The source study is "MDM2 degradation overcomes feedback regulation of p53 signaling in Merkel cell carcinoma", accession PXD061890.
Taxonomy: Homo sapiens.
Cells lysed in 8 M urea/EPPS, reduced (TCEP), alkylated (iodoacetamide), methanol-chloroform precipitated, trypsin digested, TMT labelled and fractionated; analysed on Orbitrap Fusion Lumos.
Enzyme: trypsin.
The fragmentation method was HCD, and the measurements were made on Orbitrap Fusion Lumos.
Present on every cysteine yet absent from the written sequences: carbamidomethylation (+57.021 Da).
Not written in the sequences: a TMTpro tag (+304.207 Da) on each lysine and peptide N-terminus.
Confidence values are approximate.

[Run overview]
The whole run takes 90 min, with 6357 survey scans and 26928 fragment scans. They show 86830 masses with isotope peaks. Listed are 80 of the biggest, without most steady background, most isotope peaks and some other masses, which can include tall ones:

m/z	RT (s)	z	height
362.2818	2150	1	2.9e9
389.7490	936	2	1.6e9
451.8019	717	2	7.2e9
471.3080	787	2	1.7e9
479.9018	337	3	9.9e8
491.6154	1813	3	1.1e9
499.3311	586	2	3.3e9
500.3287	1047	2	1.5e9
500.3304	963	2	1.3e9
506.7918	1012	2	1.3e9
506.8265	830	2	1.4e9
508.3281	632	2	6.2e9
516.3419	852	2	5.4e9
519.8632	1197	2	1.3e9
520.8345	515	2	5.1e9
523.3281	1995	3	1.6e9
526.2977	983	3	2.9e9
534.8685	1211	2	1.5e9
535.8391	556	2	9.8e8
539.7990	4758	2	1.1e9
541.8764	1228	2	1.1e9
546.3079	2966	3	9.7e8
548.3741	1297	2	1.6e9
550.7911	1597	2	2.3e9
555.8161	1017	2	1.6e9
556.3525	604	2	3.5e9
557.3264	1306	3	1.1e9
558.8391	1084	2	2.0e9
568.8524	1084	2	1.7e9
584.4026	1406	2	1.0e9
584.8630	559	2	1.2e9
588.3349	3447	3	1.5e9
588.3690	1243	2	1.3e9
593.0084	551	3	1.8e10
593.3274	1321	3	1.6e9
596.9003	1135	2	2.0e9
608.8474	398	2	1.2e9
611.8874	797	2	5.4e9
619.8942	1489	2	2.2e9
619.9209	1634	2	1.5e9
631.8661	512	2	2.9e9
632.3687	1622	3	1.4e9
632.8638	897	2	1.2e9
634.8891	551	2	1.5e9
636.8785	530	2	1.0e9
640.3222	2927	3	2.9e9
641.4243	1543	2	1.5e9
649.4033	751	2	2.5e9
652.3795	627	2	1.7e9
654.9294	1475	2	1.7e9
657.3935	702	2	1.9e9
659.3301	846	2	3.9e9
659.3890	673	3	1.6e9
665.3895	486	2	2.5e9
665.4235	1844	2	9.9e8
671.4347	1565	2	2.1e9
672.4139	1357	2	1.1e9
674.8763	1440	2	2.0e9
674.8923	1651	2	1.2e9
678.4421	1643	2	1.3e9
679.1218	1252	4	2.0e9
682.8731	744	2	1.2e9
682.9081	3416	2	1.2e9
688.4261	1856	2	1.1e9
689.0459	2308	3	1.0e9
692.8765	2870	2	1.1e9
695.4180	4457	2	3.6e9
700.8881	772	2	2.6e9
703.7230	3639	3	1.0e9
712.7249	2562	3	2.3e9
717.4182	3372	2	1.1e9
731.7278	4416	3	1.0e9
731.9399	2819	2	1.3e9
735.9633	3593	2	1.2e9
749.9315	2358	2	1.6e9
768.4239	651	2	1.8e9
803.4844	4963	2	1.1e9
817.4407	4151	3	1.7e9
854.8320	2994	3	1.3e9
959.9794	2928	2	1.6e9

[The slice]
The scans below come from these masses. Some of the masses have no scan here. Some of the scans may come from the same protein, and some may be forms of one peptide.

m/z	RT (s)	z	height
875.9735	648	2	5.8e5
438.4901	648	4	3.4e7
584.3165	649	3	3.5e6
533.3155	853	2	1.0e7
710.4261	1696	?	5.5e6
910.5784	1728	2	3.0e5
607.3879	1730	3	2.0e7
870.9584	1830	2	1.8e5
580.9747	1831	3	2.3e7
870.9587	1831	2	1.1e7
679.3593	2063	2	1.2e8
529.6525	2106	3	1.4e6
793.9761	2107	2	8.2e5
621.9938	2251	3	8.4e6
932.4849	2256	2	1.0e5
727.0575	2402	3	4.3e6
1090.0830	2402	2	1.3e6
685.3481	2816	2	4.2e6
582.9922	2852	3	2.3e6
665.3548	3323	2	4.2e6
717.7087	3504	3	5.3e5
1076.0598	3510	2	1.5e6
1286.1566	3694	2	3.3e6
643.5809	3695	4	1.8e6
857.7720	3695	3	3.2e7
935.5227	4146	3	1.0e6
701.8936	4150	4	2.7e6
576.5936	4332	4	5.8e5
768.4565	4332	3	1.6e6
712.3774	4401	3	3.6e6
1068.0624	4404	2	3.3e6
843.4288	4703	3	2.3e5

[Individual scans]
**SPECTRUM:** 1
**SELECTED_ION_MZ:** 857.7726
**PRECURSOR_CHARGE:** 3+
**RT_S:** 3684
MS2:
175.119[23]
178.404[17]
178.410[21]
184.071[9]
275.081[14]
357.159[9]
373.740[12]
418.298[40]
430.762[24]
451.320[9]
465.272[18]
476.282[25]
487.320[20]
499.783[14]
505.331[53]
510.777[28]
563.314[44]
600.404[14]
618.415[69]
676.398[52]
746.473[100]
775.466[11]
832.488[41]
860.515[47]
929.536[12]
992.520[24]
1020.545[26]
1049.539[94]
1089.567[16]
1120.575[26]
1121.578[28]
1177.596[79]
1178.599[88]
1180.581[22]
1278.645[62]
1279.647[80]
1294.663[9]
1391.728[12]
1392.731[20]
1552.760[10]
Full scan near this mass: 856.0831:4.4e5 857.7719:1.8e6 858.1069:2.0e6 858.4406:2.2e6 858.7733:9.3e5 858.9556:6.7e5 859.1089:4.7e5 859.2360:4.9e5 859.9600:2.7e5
Best candidate: LSLQNCCLTGAGCGVLSSTLR (confidence 0.99)
Explained peaks: 746.473 is b4, 1049.539 is y10, 1178.599 is y12 13C, 1279.647 is y13 13C, 1177.596 is y12, 618.415 is b3, 1278.645 is y13, 505.331 is b2, 676.398 is y6, 860.515 is b5, 563.314 is y5, 832.488 is y8, 418.298 is b1, 1121.578 is y11 13C, 1120.575 is y11, 1020.545 is b6, 476.282 is y4, 992.520 is y9, 175.119 is y1, 1180.581 is b7, 1392.731 is y14 13C, 487.320 is b2-18, 275.081 is internal-NC, 600.404 is b3-18, 1391.728 is y14, 775.466 is y7

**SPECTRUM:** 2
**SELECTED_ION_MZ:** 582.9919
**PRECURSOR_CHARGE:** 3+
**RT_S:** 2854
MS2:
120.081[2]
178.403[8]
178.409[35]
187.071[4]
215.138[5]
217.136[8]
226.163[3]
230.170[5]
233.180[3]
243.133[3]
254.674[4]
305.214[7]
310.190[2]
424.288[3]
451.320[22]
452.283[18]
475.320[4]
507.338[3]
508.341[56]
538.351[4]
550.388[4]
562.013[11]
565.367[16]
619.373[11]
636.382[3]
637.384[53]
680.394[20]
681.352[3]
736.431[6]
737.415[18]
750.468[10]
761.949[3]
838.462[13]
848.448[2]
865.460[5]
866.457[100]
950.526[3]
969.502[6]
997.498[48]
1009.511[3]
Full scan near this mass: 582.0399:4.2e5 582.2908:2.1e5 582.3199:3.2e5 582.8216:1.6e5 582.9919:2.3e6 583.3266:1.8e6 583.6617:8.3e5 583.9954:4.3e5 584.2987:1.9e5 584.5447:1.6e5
Best candidate: FIDGEMIEGK (confidence 0.99)
Explained peaks: 866.457 is b5, 508.341 is y2, 637.384 is y3, 997.498 is b6, 451.320 is y1, 680.394 is b3, 737.415 is b4, 452.283 is b1, 565.367 is b2, 838.462 is a5, 619.373 is y3-18, 750.468 is y4, 305.214 is tag ion, 969.502 is a6, 215.138 is internal-IE-28, 187.071 is internal-GE, 254.674 is y2^2+, 226.163 is y1^2+, 424.288 is a1, 243.133 is internal-IE, 310.190 is y3-18^2+, 848.448 is b5-18, 120.081 is imm(F)

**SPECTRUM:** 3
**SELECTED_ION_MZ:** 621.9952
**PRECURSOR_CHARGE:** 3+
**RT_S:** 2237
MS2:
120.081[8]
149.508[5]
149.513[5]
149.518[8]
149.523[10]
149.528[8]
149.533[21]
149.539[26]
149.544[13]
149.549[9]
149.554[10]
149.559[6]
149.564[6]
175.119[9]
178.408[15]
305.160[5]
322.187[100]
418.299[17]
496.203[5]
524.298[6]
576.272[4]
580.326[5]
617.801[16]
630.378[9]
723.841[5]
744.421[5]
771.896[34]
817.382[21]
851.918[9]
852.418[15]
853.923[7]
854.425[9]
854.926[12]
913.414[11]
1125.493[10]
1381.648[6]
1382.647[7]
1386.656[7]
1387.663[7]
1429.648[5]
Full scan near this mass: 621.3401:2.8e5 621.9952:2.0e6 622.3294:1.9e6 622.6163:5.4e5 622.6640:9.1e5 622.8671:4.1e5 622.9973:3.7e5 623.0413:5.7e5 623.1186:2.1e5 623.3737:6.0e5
Best candidate: LPDNFRPPGEDFR (confidence 0.99)
Explained peaks: 322.187 is y2, 771.896 is b11^2+, 817.382 is y7, 418.299 is b1, 617.801 is y10^2+, 175.119 is y1, 630.378 is b3, 120.081 is imm(F), 524.298 is b6^2+, 305.160 is y2-17, 723.841 is y12^2+, 496.203 is internal-PPGED, 744.421 is b4, 1429.648 is y12-17

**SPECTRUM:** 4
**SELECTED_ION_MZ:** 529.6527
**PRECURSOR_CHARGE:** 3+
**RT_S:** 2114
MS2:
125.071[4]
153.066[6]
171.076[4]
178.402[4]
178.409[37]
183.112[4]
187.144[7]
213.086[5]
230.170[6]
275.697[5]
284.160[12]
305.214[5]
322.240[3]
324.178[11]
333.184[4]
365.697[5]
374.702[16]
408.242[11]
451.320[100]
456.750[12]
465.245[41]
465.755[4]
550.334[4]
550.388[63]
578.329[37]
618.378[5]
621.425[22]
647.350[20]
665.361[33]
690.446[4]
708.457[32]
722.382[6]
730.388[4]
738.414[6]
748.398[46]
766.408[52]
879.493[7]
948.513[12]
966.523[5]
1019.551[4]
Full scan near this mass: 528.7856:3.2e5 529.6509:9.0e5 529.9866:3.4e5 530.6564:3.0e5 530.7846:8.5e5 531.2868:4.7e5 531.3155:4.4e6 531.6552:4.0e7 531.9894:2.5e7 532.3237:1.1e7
Best candidate: CLSTLSAVK (confidence 0.99)
Explained peaks: 451.320 is y1, 550.388 is y2, 766.408 is b4, 748.398 is b4-18, 465.245 is b1, 578.329 is b2, 665.361 is b3, 708.457 is y4, 621.425 is y3, 647.350 is b3-18, 948.513 is b6-18, 879.493 is b5, 738.414 is a4, 966.523 is b6, 275.697 is y2^2+, 305.214 is tag ion, 690.446 is y4-18, 550.334 is a2, 1019.551 is b7-18

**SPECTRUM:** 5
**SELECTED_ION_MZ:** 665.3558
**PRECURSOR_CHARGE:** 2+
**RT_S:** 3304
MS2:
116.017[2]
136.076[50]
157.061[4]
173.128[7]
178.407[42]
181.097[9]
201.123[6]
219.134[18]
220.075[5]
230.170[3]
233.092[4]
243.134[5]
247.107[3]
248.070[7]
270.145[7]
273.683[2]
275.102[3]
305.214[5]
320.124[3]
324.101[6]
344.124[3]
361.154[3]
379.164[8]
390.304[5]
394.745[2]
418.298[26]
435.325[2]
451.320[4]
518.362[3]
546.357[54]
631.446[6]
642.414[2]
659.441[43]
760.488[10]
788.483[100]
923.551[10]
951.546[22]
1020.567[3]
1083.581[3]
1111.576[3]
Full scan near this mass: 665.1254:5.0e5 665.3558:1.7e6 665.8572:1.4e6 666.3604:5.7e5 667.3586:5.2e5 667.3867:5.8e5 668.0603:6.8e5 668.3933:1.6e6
Best candidate: LQLEYCSL (confidence 0.99)
Explained peaks: 788.483 is b4, 546.357 is b2, 136.076 is imm(Y), 659.441 is b3, 418.298 is b1, 951.546 is b5, 219.134 is y2, 760.488 is a4, 923.551 is a5, 379.164 is y3, 248.070 is internal-CS, 201.123 is y2-18, 324.101 is internal-YC, 631.446 is a3, 243.134 is internal-LE, 305.214 is tag ion, 220.075 is internal-CS-28, 390.304 is a1, 1083.581 is a6, 1111.576 is b6, 518.362 is a2, 361.154 is y3-18, 642.414 is b3-17

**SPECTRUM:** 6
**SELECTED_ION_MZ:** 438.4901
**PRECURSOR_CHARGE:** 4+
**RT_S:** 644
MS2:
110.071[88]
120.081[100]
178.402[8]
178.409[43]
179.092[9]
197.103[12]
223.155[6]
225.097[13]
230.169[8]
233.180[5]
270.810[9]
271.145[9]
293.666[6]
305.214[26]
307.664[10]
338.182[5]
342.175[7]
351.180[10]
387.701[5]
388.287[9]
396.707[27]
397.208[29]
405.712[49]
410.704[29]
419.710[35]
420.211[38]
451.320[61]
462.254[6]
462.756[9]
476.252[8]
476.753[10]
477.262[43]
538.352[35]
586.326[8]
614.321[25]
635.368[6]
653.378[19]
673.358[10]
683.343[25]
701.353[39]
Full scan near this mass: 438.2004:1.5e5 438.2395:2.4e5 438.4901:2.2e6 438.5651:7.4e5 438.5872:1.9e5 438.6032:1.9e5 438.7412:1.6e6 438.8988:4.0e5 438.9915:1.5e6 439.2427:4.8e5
Best candidate: GDHSHLFDSK (confidence 0.99)
Explained peaks: 120.081 is imm(F), 110.071 is imm(H), 451.320 is y1, 477.262 is b2, 701.353 is b4, 538.352 is y2, 419.710 is b5^2+, 410.704 is b5-18^2+, 305.214 is tag ion, 614.321 is b3, 683.343 is b4-18, 653.378 is y3, 225.097 is internal-HS, 197.103 is internal-HS-28, 673.358 is a4, 351.180 is b4^2+, 307.664 is b3^2+, 476.252 is b6^2+, 586.326 is a3, 342.175 is b4-18^2+, 635.368 is y3-18, 338.182 is internal-SHL

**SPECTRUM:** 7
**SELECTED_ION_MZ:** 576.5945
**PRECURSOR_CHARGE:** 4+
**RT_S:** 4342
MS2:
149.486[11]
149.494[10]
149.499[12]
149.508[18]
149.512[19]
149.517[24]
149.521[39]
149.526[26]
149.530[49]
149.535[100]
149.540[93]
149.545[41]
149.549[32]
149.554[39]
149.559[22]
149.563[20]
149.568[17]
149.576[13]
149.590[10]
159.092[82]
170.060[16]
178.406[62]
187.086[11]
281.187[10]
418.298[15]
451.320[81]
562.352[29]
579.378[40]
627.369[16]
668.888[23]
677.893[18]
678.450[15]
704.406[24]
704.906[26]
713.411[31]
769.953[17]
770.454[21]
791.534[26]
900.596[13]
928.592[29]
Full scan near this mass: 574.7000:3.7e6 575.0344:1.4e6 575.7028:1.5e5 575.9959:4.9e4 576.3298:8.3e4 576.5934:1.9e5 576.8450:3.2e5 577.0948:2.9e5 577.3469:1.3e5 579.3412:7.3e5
Best candidate: LIFLHPNNTALWQK (confidence 0.99)
Explained peaks: 159.092 is imm(W), 451.320 is y1, 579.378 is y2, 713.411 is b10^2+, 562.352 is y2-17, 928.592 is b5, 704.906 is b10-18^2+ 13C, 791.534 is b4, 704.406 is b10-18^2+, 668.888 is b9-18^2+, 770.454 is b11^2+ 13C, 677.893 is b9^2+, 769.953 is b11^2+, 627.369 is b8^2+, 418.298 is b1, 678.450 is b3, 900.596 is a5

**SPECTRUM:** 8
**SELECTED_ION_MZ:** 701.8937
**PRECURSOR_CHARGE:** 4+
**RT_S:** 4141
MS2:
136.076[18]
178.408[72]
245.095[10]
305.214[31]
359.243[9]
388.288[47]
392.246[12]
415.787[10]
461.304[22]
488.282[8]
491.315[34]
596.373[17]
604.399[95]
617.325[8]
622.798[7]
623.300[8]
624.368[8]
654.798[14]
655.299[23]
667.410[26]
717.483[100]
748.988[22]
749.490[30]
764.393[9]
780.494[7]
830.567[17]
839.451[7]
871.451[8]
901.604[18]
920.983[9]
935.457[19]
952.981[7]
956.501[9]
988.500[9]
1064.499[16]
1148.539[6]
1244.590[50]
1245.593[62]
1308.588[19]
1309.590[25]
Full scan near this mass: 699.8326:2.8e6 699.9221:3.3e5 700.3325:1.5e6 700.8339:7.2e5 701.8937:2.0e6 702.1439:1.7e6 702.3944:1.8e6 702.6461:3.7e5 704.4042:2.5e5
Best candidate: SVLLLAYKPM(+15.99)EGNFEEIAR (confidence 0.99)
Explained peaks: 717.483 is b4, 604.399 is b3, 1245.593 is y11-64 13C, 1244.590 is y11-64, 491.315 is b2, 305.214 is tag ion, 749.490 is b8^2+ 13C, 667.410 is internal-AYK, 1309.590 is y11 13C, 748.988 is b8^2+, 935.457 is y8, 1308.588 is y11, 901.604 is b6, 136.076 is imm(Y), 596.373 is internal-YK, 830.567 is b5, 1064.499 is y9, 654.798 is y11^2+, 392.246 is b1, 245.095 is internal-PM(+15.99), 764.393 is y6, 359.243 is y3, 617.325 is y5, 488.282 is y4, 623.300 is y11-64^2+ 13C, 622.798 is y11-64^2+, 780.494 is internal-LAYK

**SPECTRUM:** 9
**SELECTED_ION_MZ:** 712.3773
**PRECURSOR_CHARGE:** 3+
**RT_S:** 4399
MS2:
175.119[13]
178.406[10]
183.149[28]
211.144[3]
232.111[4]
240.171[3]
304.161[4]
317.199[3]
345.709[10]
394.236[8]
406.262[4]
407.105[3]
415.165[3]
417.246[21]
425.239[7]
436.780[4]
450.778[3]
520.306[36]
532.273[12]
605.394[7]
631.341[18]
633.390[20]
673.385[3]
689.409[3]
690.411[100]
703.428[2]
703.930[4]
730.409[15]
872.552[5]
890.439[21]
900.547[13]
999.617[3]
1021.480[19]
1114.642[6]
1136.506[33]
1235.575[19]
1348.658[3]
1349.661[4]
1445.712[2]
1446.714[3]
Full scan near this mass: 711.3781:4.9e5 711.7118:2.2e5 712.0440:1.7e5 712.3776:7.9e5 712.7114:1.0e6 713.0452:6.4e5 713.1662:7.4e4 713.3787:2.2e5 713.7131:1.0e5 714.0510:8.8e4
Best candidate: TNLGPIVDMCVVDLER (confidence 0.99)
Explained peaks: 690.411 is b4, 520.306 is b2, 1136.506 is y9, 183.149 is internal-PI-28, 417.246 is y3, 890.439 is y7, 633.390 is b3, 1235.575 is y10, 1021.480 is y8, 631.341 is y5, 730.409 is y6, 900.547 is b6, 175.119 is y1, 532.273 is y4, 605.394 is a3, 425.239 is internal-PIVD, 1114.642 is b8, 872.552 is a6, 406.262 is b1, 1349.661 is y11 13C, 304.161 is y2, 211.144 is internal-PI, 673.385 is b4-17, 1348.658 is y11, 407.105 is internal-DMC, 1446.714 is y12 13C, 999.617 is b7, 1445.712 is y12

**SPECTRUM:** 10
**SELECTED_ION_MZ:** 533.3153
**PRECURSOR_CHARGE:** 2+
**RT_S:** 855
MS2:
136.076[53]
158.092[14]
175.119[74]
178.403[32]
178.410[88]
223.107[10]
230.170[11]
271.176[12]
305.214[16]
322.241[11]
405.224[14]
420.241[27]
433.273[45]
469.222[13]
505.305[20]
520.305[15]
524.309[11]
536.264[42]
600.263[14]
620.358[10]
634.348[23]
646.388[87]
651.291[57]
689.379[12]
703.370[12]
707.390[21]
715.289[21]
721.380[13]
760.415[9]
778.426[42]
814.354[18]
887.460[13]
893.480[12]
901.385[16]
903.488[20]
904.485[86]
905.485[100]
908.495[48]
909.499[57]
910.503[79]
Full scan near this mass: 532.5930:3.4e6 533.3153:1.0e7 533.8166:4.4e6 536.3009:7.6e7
Best candidate: DISSALR (confidence 0.95)
Explained peaks: 646.388 is y6, 175.119 is y1, 778.426 is b5, 420.241 is b1, 707.390 is b4, 305.214 is tag ion, 158.092 is y1-17, 271.176 is y2-17, 689.379 is b4-18, 524.309 is precursor-18^2+, 620.358 is b3, 760.415 is b5-18

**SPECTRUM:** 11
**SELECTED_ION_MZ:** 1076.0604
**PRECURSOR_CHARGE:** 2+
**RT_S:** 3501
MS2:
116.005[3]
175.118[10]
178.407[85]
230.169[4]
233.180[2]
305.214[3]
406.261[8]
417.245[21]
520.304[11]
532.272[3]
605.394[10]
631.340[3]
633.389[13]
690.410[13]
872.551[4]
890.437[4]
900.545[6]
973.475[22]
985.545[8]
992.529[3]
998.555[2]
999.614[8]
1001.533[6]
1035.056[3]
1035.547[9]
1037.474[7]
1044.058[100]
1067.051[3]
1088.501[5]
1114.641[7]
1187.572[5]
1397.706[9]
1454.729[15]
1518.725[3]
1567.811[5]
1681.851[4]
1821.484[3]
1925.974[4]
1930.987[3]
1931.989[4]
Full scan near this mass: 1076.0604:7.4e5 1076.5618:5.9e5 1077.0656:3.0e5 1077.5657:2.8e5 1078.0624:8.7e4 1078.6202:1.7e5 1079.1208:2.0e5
Against scan 9, this peptide measures about 16.00 Da heavier. Shared peaks include that scan's b6, b7, b8, y1, y3, y4, y5 and y7. Shifted by that mass: scan 9's y8 to 1037.474.
Best candidate: TNLGPIVDM(+15.99)CVVDLER (confidence 0.99)
Explained peaks: 1044.058 is precursor-64^2+, 973.475 is y8-64, 417.245 is y3, 1454.729 is y13-64, 633.389 is b3, 690.410 is b4, 520.304 is b2, 175.118 is y1, 605.394 is a3, 1397.706 is y12-64, 999.614 is b7, 406.261 is b1, 1037.474 is y8, 1114.641 is b8, 900.545 is b6, 1187.572 is y10-64, 1088.501 is y9-64, 1567.811 is y14-64, 872.551 is a6, 1681.851 is y15-64, 890.437 is y7, 305.214 is tag ion, 1518.725 is y13, 532.272 is y4, 631.340 is y5, 1067.051 is precursor-18^2+

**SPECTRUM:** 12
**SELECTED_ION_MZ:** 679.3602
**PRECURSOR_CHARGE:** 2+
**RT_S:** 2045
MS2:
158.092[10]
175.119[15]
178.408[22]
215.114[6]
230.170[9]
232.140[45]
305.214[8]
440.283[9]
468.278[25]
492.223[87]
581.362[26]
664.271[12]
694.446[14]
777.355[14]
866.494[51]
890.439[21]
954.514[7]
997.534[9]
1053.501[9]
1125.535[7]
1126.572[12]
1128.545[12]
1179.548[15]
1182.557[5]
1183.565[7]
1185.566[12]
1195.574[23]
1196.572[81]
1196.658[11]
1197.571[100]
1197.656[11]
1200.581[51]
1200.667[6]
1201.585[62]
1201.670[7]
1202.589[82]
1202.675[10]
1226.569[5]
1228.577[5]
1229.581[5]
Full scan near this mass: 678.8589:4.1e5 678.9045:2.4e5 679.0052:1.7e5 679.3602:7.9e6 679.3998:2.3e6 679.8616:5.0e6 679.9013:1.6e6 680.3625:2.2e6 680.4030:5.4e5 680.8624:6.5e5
Best candidate: YLLGDMEGR (confidence 0.99)
Explained peaks: 492.223 is y4, 866.494 is b5, 232.140 is y2, 581.362 is b2, 468.278 is b1, 890.439 is y8, 175.119 is y1, 777.355 is y7, 694.446 is b3, 1126.572 is b7, 664.271 is y6, 158.092 is y1-17, 997.534 is b6, 440.283 is a1, 305.214 is tag ion, 215.114 is y2-17

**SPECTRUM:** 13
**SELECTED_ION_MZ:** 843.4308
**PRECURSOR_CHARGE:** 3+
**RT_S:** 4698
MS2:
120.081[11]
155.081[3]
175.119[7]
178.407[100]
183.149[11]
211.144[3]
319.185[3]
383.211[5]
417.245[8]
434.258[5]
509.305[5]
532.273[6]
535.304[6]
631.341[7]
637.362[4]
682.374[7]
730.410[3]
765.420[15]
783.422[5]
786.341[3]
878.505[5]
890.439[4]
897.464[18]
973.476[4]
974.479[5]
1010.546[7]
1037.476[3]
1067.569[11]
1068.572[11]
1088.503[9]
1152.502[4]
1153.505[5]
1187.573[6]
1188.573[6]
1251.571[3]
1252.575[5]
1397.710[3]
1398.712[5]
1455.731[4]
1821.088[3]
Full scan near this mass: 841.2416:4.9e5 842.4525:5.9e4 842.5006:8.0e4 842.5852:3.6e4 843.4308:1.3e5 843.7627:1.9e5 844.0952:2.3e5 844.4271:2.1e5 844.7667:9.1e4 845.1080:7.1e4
Against scan 11, the neutral mass is about 377.16 Da heavier. Recurring here: that scan's y1, y3, y4, y5, y7 and y8. Moved by the same mass: scan 11's b1 to 783.422 (b4 here), b2 to 897.464 (b5 here), b3 to 1010.546 (b6 here), b4 to 1067.569 (b7 here).
Best candidate: ETFTNLGPIVDM(+15.99)CVVDLER (confidence 0.99)
Explained peaks: 897.464 is b5, 120.081 is imm(F), 1068.572 is b7 13C, 1067.569 is b7, 1088.503 is y9-64, 417.245 is y3, 1010.546 is b6, 175.119 is y1, 631.341 is y5, 682.374 is b3, 1188.573 is y10-64 13C, 535.304 is b2, 532.273 is y4, 1187.573 is y10-64, 974.479 is y8-64 13C, 1153.505 is y9 13C, 434.258 is b1, 783.422 is b4, 1152.502 is y9, 890.439 is y7, 973.476 is y8-64, 730.410 is y6, 1037.476 is y8, 1251.571 is y10, 1397.710 is y12-64

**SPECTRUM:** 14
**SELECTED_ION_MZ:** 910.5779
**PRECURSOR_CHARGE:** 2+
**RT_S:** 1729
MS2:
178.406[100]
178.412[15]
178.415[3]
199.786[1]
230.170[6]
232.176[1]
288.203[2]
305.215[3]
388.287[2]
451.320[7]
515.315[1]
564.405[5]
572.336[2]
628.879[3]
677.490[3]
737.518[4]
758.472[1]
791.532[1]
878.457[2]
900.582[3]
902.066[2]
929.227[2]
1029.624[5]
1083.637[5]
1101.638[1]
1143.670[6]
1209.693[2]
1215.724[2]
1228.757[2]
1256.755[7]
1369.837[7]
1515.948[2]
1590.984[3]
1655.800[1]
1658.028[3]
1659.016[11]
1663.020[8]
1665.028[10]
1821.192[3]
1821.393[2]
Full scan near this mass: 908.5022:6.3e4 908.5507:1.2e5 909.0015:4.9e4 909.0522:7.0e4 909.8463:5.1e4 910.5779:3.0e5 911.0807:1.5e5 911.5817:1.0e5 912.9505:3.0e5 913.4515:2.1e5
Best candidate: KYENILK (confidence 0.99)
Explained peaks: 451.320 is y1, 1256.755 is b5, 1369.837 is b6, 1143.670 is b4, 1083.637 is y6, 564.405 is y2, 1029.624 is b3, 737.518 is b1, 305.215 is tag ion, 628.879 is b5^2+, 677.490 is y3, 900.582 is b2, 902.066 is precursor-17^2+, 1228.757 is a5, 572.336 is b4^2+, 791.532 is y4

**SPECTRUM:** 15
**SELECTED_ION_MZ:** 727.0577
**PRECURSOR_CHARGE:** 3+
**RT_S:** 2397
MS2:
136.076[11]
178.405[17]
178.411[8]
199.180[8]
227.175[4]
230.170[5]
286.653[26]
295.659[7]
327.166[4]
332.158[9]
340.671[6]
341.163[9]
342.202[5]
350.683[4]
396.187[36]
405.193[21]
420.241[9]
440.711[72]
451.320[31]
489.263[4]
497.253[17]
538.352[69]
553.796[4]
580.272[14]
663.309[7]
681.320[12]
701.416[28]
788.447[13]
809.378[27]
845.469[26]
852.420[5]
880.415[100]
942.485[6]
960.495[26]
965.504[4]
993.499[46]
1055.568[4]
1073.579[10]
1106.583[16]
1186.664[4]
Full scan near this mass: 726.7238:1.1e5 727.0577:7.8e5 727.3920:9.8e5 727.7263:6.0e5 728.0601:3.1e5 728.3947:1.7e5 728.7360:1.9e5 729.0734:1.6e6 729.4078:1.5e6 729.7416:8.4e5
Best candidate: DCTQAILLDGSYSK (confidence 0.99)
Explained peaks: 880.415 is b5, 538.352 is y2, 993.499 is b6, 451.320 is y1, 701.416 is y3, 809.378 is b4, 960.495 is y6, 845.469 is y5, 1106.583 is b7, 580.272 is b2, 788.447 is y4, 681.320 is b3, 136.076 is imm(Y), 1073.579 is y7, 420.241 is b1, 199.180 is internal-IL-28, 663.309 is b3-18, 942.485 is y6-18, 342.202 is y3-18^2+, 852.420 is a5, 1186.664 is y8, 965.504 is a6, 227.175 is internal-IL, 1055.568 is y7-18

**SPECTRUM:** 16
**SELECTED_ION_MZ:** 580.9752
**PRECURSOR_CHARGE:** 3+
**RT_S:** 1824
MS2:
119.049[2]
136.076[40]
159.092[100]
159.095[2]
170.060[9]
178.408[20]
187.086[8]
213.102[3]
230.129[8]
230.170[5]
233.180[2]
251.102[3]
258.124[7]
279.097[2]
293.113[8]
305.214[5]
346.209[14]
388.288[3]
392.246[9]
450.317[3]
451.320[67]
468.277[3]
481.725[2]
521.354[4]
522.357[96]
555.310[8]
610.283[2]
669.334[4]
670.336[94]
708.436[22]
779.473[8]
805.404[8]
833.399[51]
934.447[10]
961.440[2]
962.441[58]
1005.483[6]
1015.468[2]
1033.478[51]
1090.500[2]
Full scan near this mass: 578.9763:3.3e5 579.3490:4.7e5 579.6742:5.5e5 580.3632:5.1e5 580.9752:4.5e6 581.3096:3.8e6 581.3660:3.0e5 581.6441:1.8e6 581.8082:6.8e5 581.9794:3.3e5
Best candidate: SYDYEAWAK (confidence 0.99)
Explained peaks: 159.092 is imm(W), 522.357 is y2, 670.336 is b3, 451.320 is y1, 962.441 is b5, 1033.478 is b6, 833.399 is b4, 136.076 is imm(Y), 708.436 is y3, 346.209 is y3-17^2+, 934.447 is a5, 392.246 is b1, 805.404 is a4, 555.310 is b2, 293.113 is internal-YE, 230.129 is internal-AW-28, 779.473 is y4, 258.124 is internal-AW, 1005.483 is a6, 305.214 is tag ion, 251.102 is internal-YD-28, 1015.468 is b6-18, 279.097 is internal-YD

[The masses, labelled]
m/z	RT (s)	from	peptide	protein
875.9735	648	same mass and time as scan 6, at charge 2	GDHSHLFDSK	RBM12B
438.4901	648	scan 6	GDHSHLFDSK	RBM12B
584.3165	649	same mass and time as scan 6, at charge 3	GDHSHLFDSK	RBM12B
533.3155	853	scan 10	DISSALR	RNH1
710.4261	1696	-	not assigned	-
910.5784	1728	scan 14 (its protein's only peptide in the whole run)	KYENILK	ARFIP1 (rests on one peptide)
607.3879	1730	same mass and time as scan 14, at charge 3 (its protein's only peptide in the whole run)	KYENILK	ARFIP1 (rests on one peptide)
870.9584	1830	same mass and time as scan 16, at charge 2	SYDYEAWAK	RPAP3
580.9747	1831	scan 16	SYDYEAWAK	RPAP3
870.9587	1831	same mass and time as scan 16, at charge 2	SYDYEAWAK	RPAP3
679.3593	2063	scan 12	YLLGDMEGR	DDB1
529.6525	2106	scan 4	CLSTLSAVK	NRDE2
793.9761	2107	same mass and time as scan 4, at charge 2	CLSTLSAVK	NRDE2
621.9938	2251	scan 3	LPDNFRPPGEDFR	RBM12B
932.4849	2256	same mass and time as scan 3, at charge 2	LPDNFRPPGEDFR	RBM12B
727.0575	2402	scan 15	DCTQAILLDGSYSK	RPAP3
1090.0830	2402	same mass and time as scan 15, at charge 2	DCTQAILLDGSYSK	RPAP3
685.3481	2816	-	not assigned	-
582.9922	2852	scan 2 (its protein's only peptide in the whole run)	FIDGEMIEGK	SETD7 (rests on one peptide)
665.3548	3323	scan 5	LQLEYCSL	RNH1
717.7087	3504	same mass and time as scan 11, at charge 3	TNLGPIVDM(+15.99)CVVDLER	DDB1
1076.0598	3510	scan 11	TNLGPIVDM(+15.99)CVVDLER	DDB1
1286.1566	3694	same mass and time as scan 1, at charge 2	LSLQNCCLTGAGCGVLSSTLR	RNH1
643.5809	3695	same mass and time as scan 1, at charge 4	LSLQNCCLTGAGCGVLSSTLR	RNH1
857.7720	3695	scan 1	LSLQNCCLTGAGCGVLSSTLR	RNH1
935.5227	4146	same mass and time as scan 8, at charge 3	SVLLLAYKPM(+15.99)EGNFEEIAR	DDB1
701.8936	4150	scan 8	SVLLLAYKPM(+15.99)EGNFEEIAR	DDB1
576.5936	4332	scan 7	LIFLHPNNTALWQK	NRDE2
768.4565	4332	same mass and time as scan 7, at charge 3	LIFLHPNNTALWQK	NRDE2
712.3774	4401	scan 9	TNLGPIVDMCVVDLER	DDB1
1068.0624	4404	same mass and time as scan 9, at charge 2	TNLGPIVDMCVVDLER	DDB1
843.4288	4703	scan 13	ETFTNLGPIVDM(+15.99)CVVDLER	DDB1

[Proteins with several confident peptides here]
- Scans 1, 5 and 10: 3 peptides of Ribonuclease inhibitor (RNH1, P13489). These scans cover residues 47-53, 90-110 and 147-154 of its 461 residues.
- Scans 3 and 6: 2 peptides of RNA-binding protein 12B (RBM12B, Q8IXT5). These scans cover residues 505-514 and 861-873 of its 1001 residues.
- Scans 4 and 7: 2 peptides of Nuclear exosome regulator NRDE2 (NRDE2, Q9H7Z3). These scans cover residues 407-420 and 444-452 of its 1164 residues.
- Scans 8, 9, 11, 12 and 13: 4 peptides of DNA damage-binding protein 1 (DDB1, Q16531). These scans cover residues 271-279, 351-369 and 929-947 of its 1140 residues.
- Scans 15 and 16: 2 peptides of RNA polymerase II-associated protein 3 (RPAP3, Q9H6T3). These scans cover residues 87-95 and 338-351 of its 665 residues.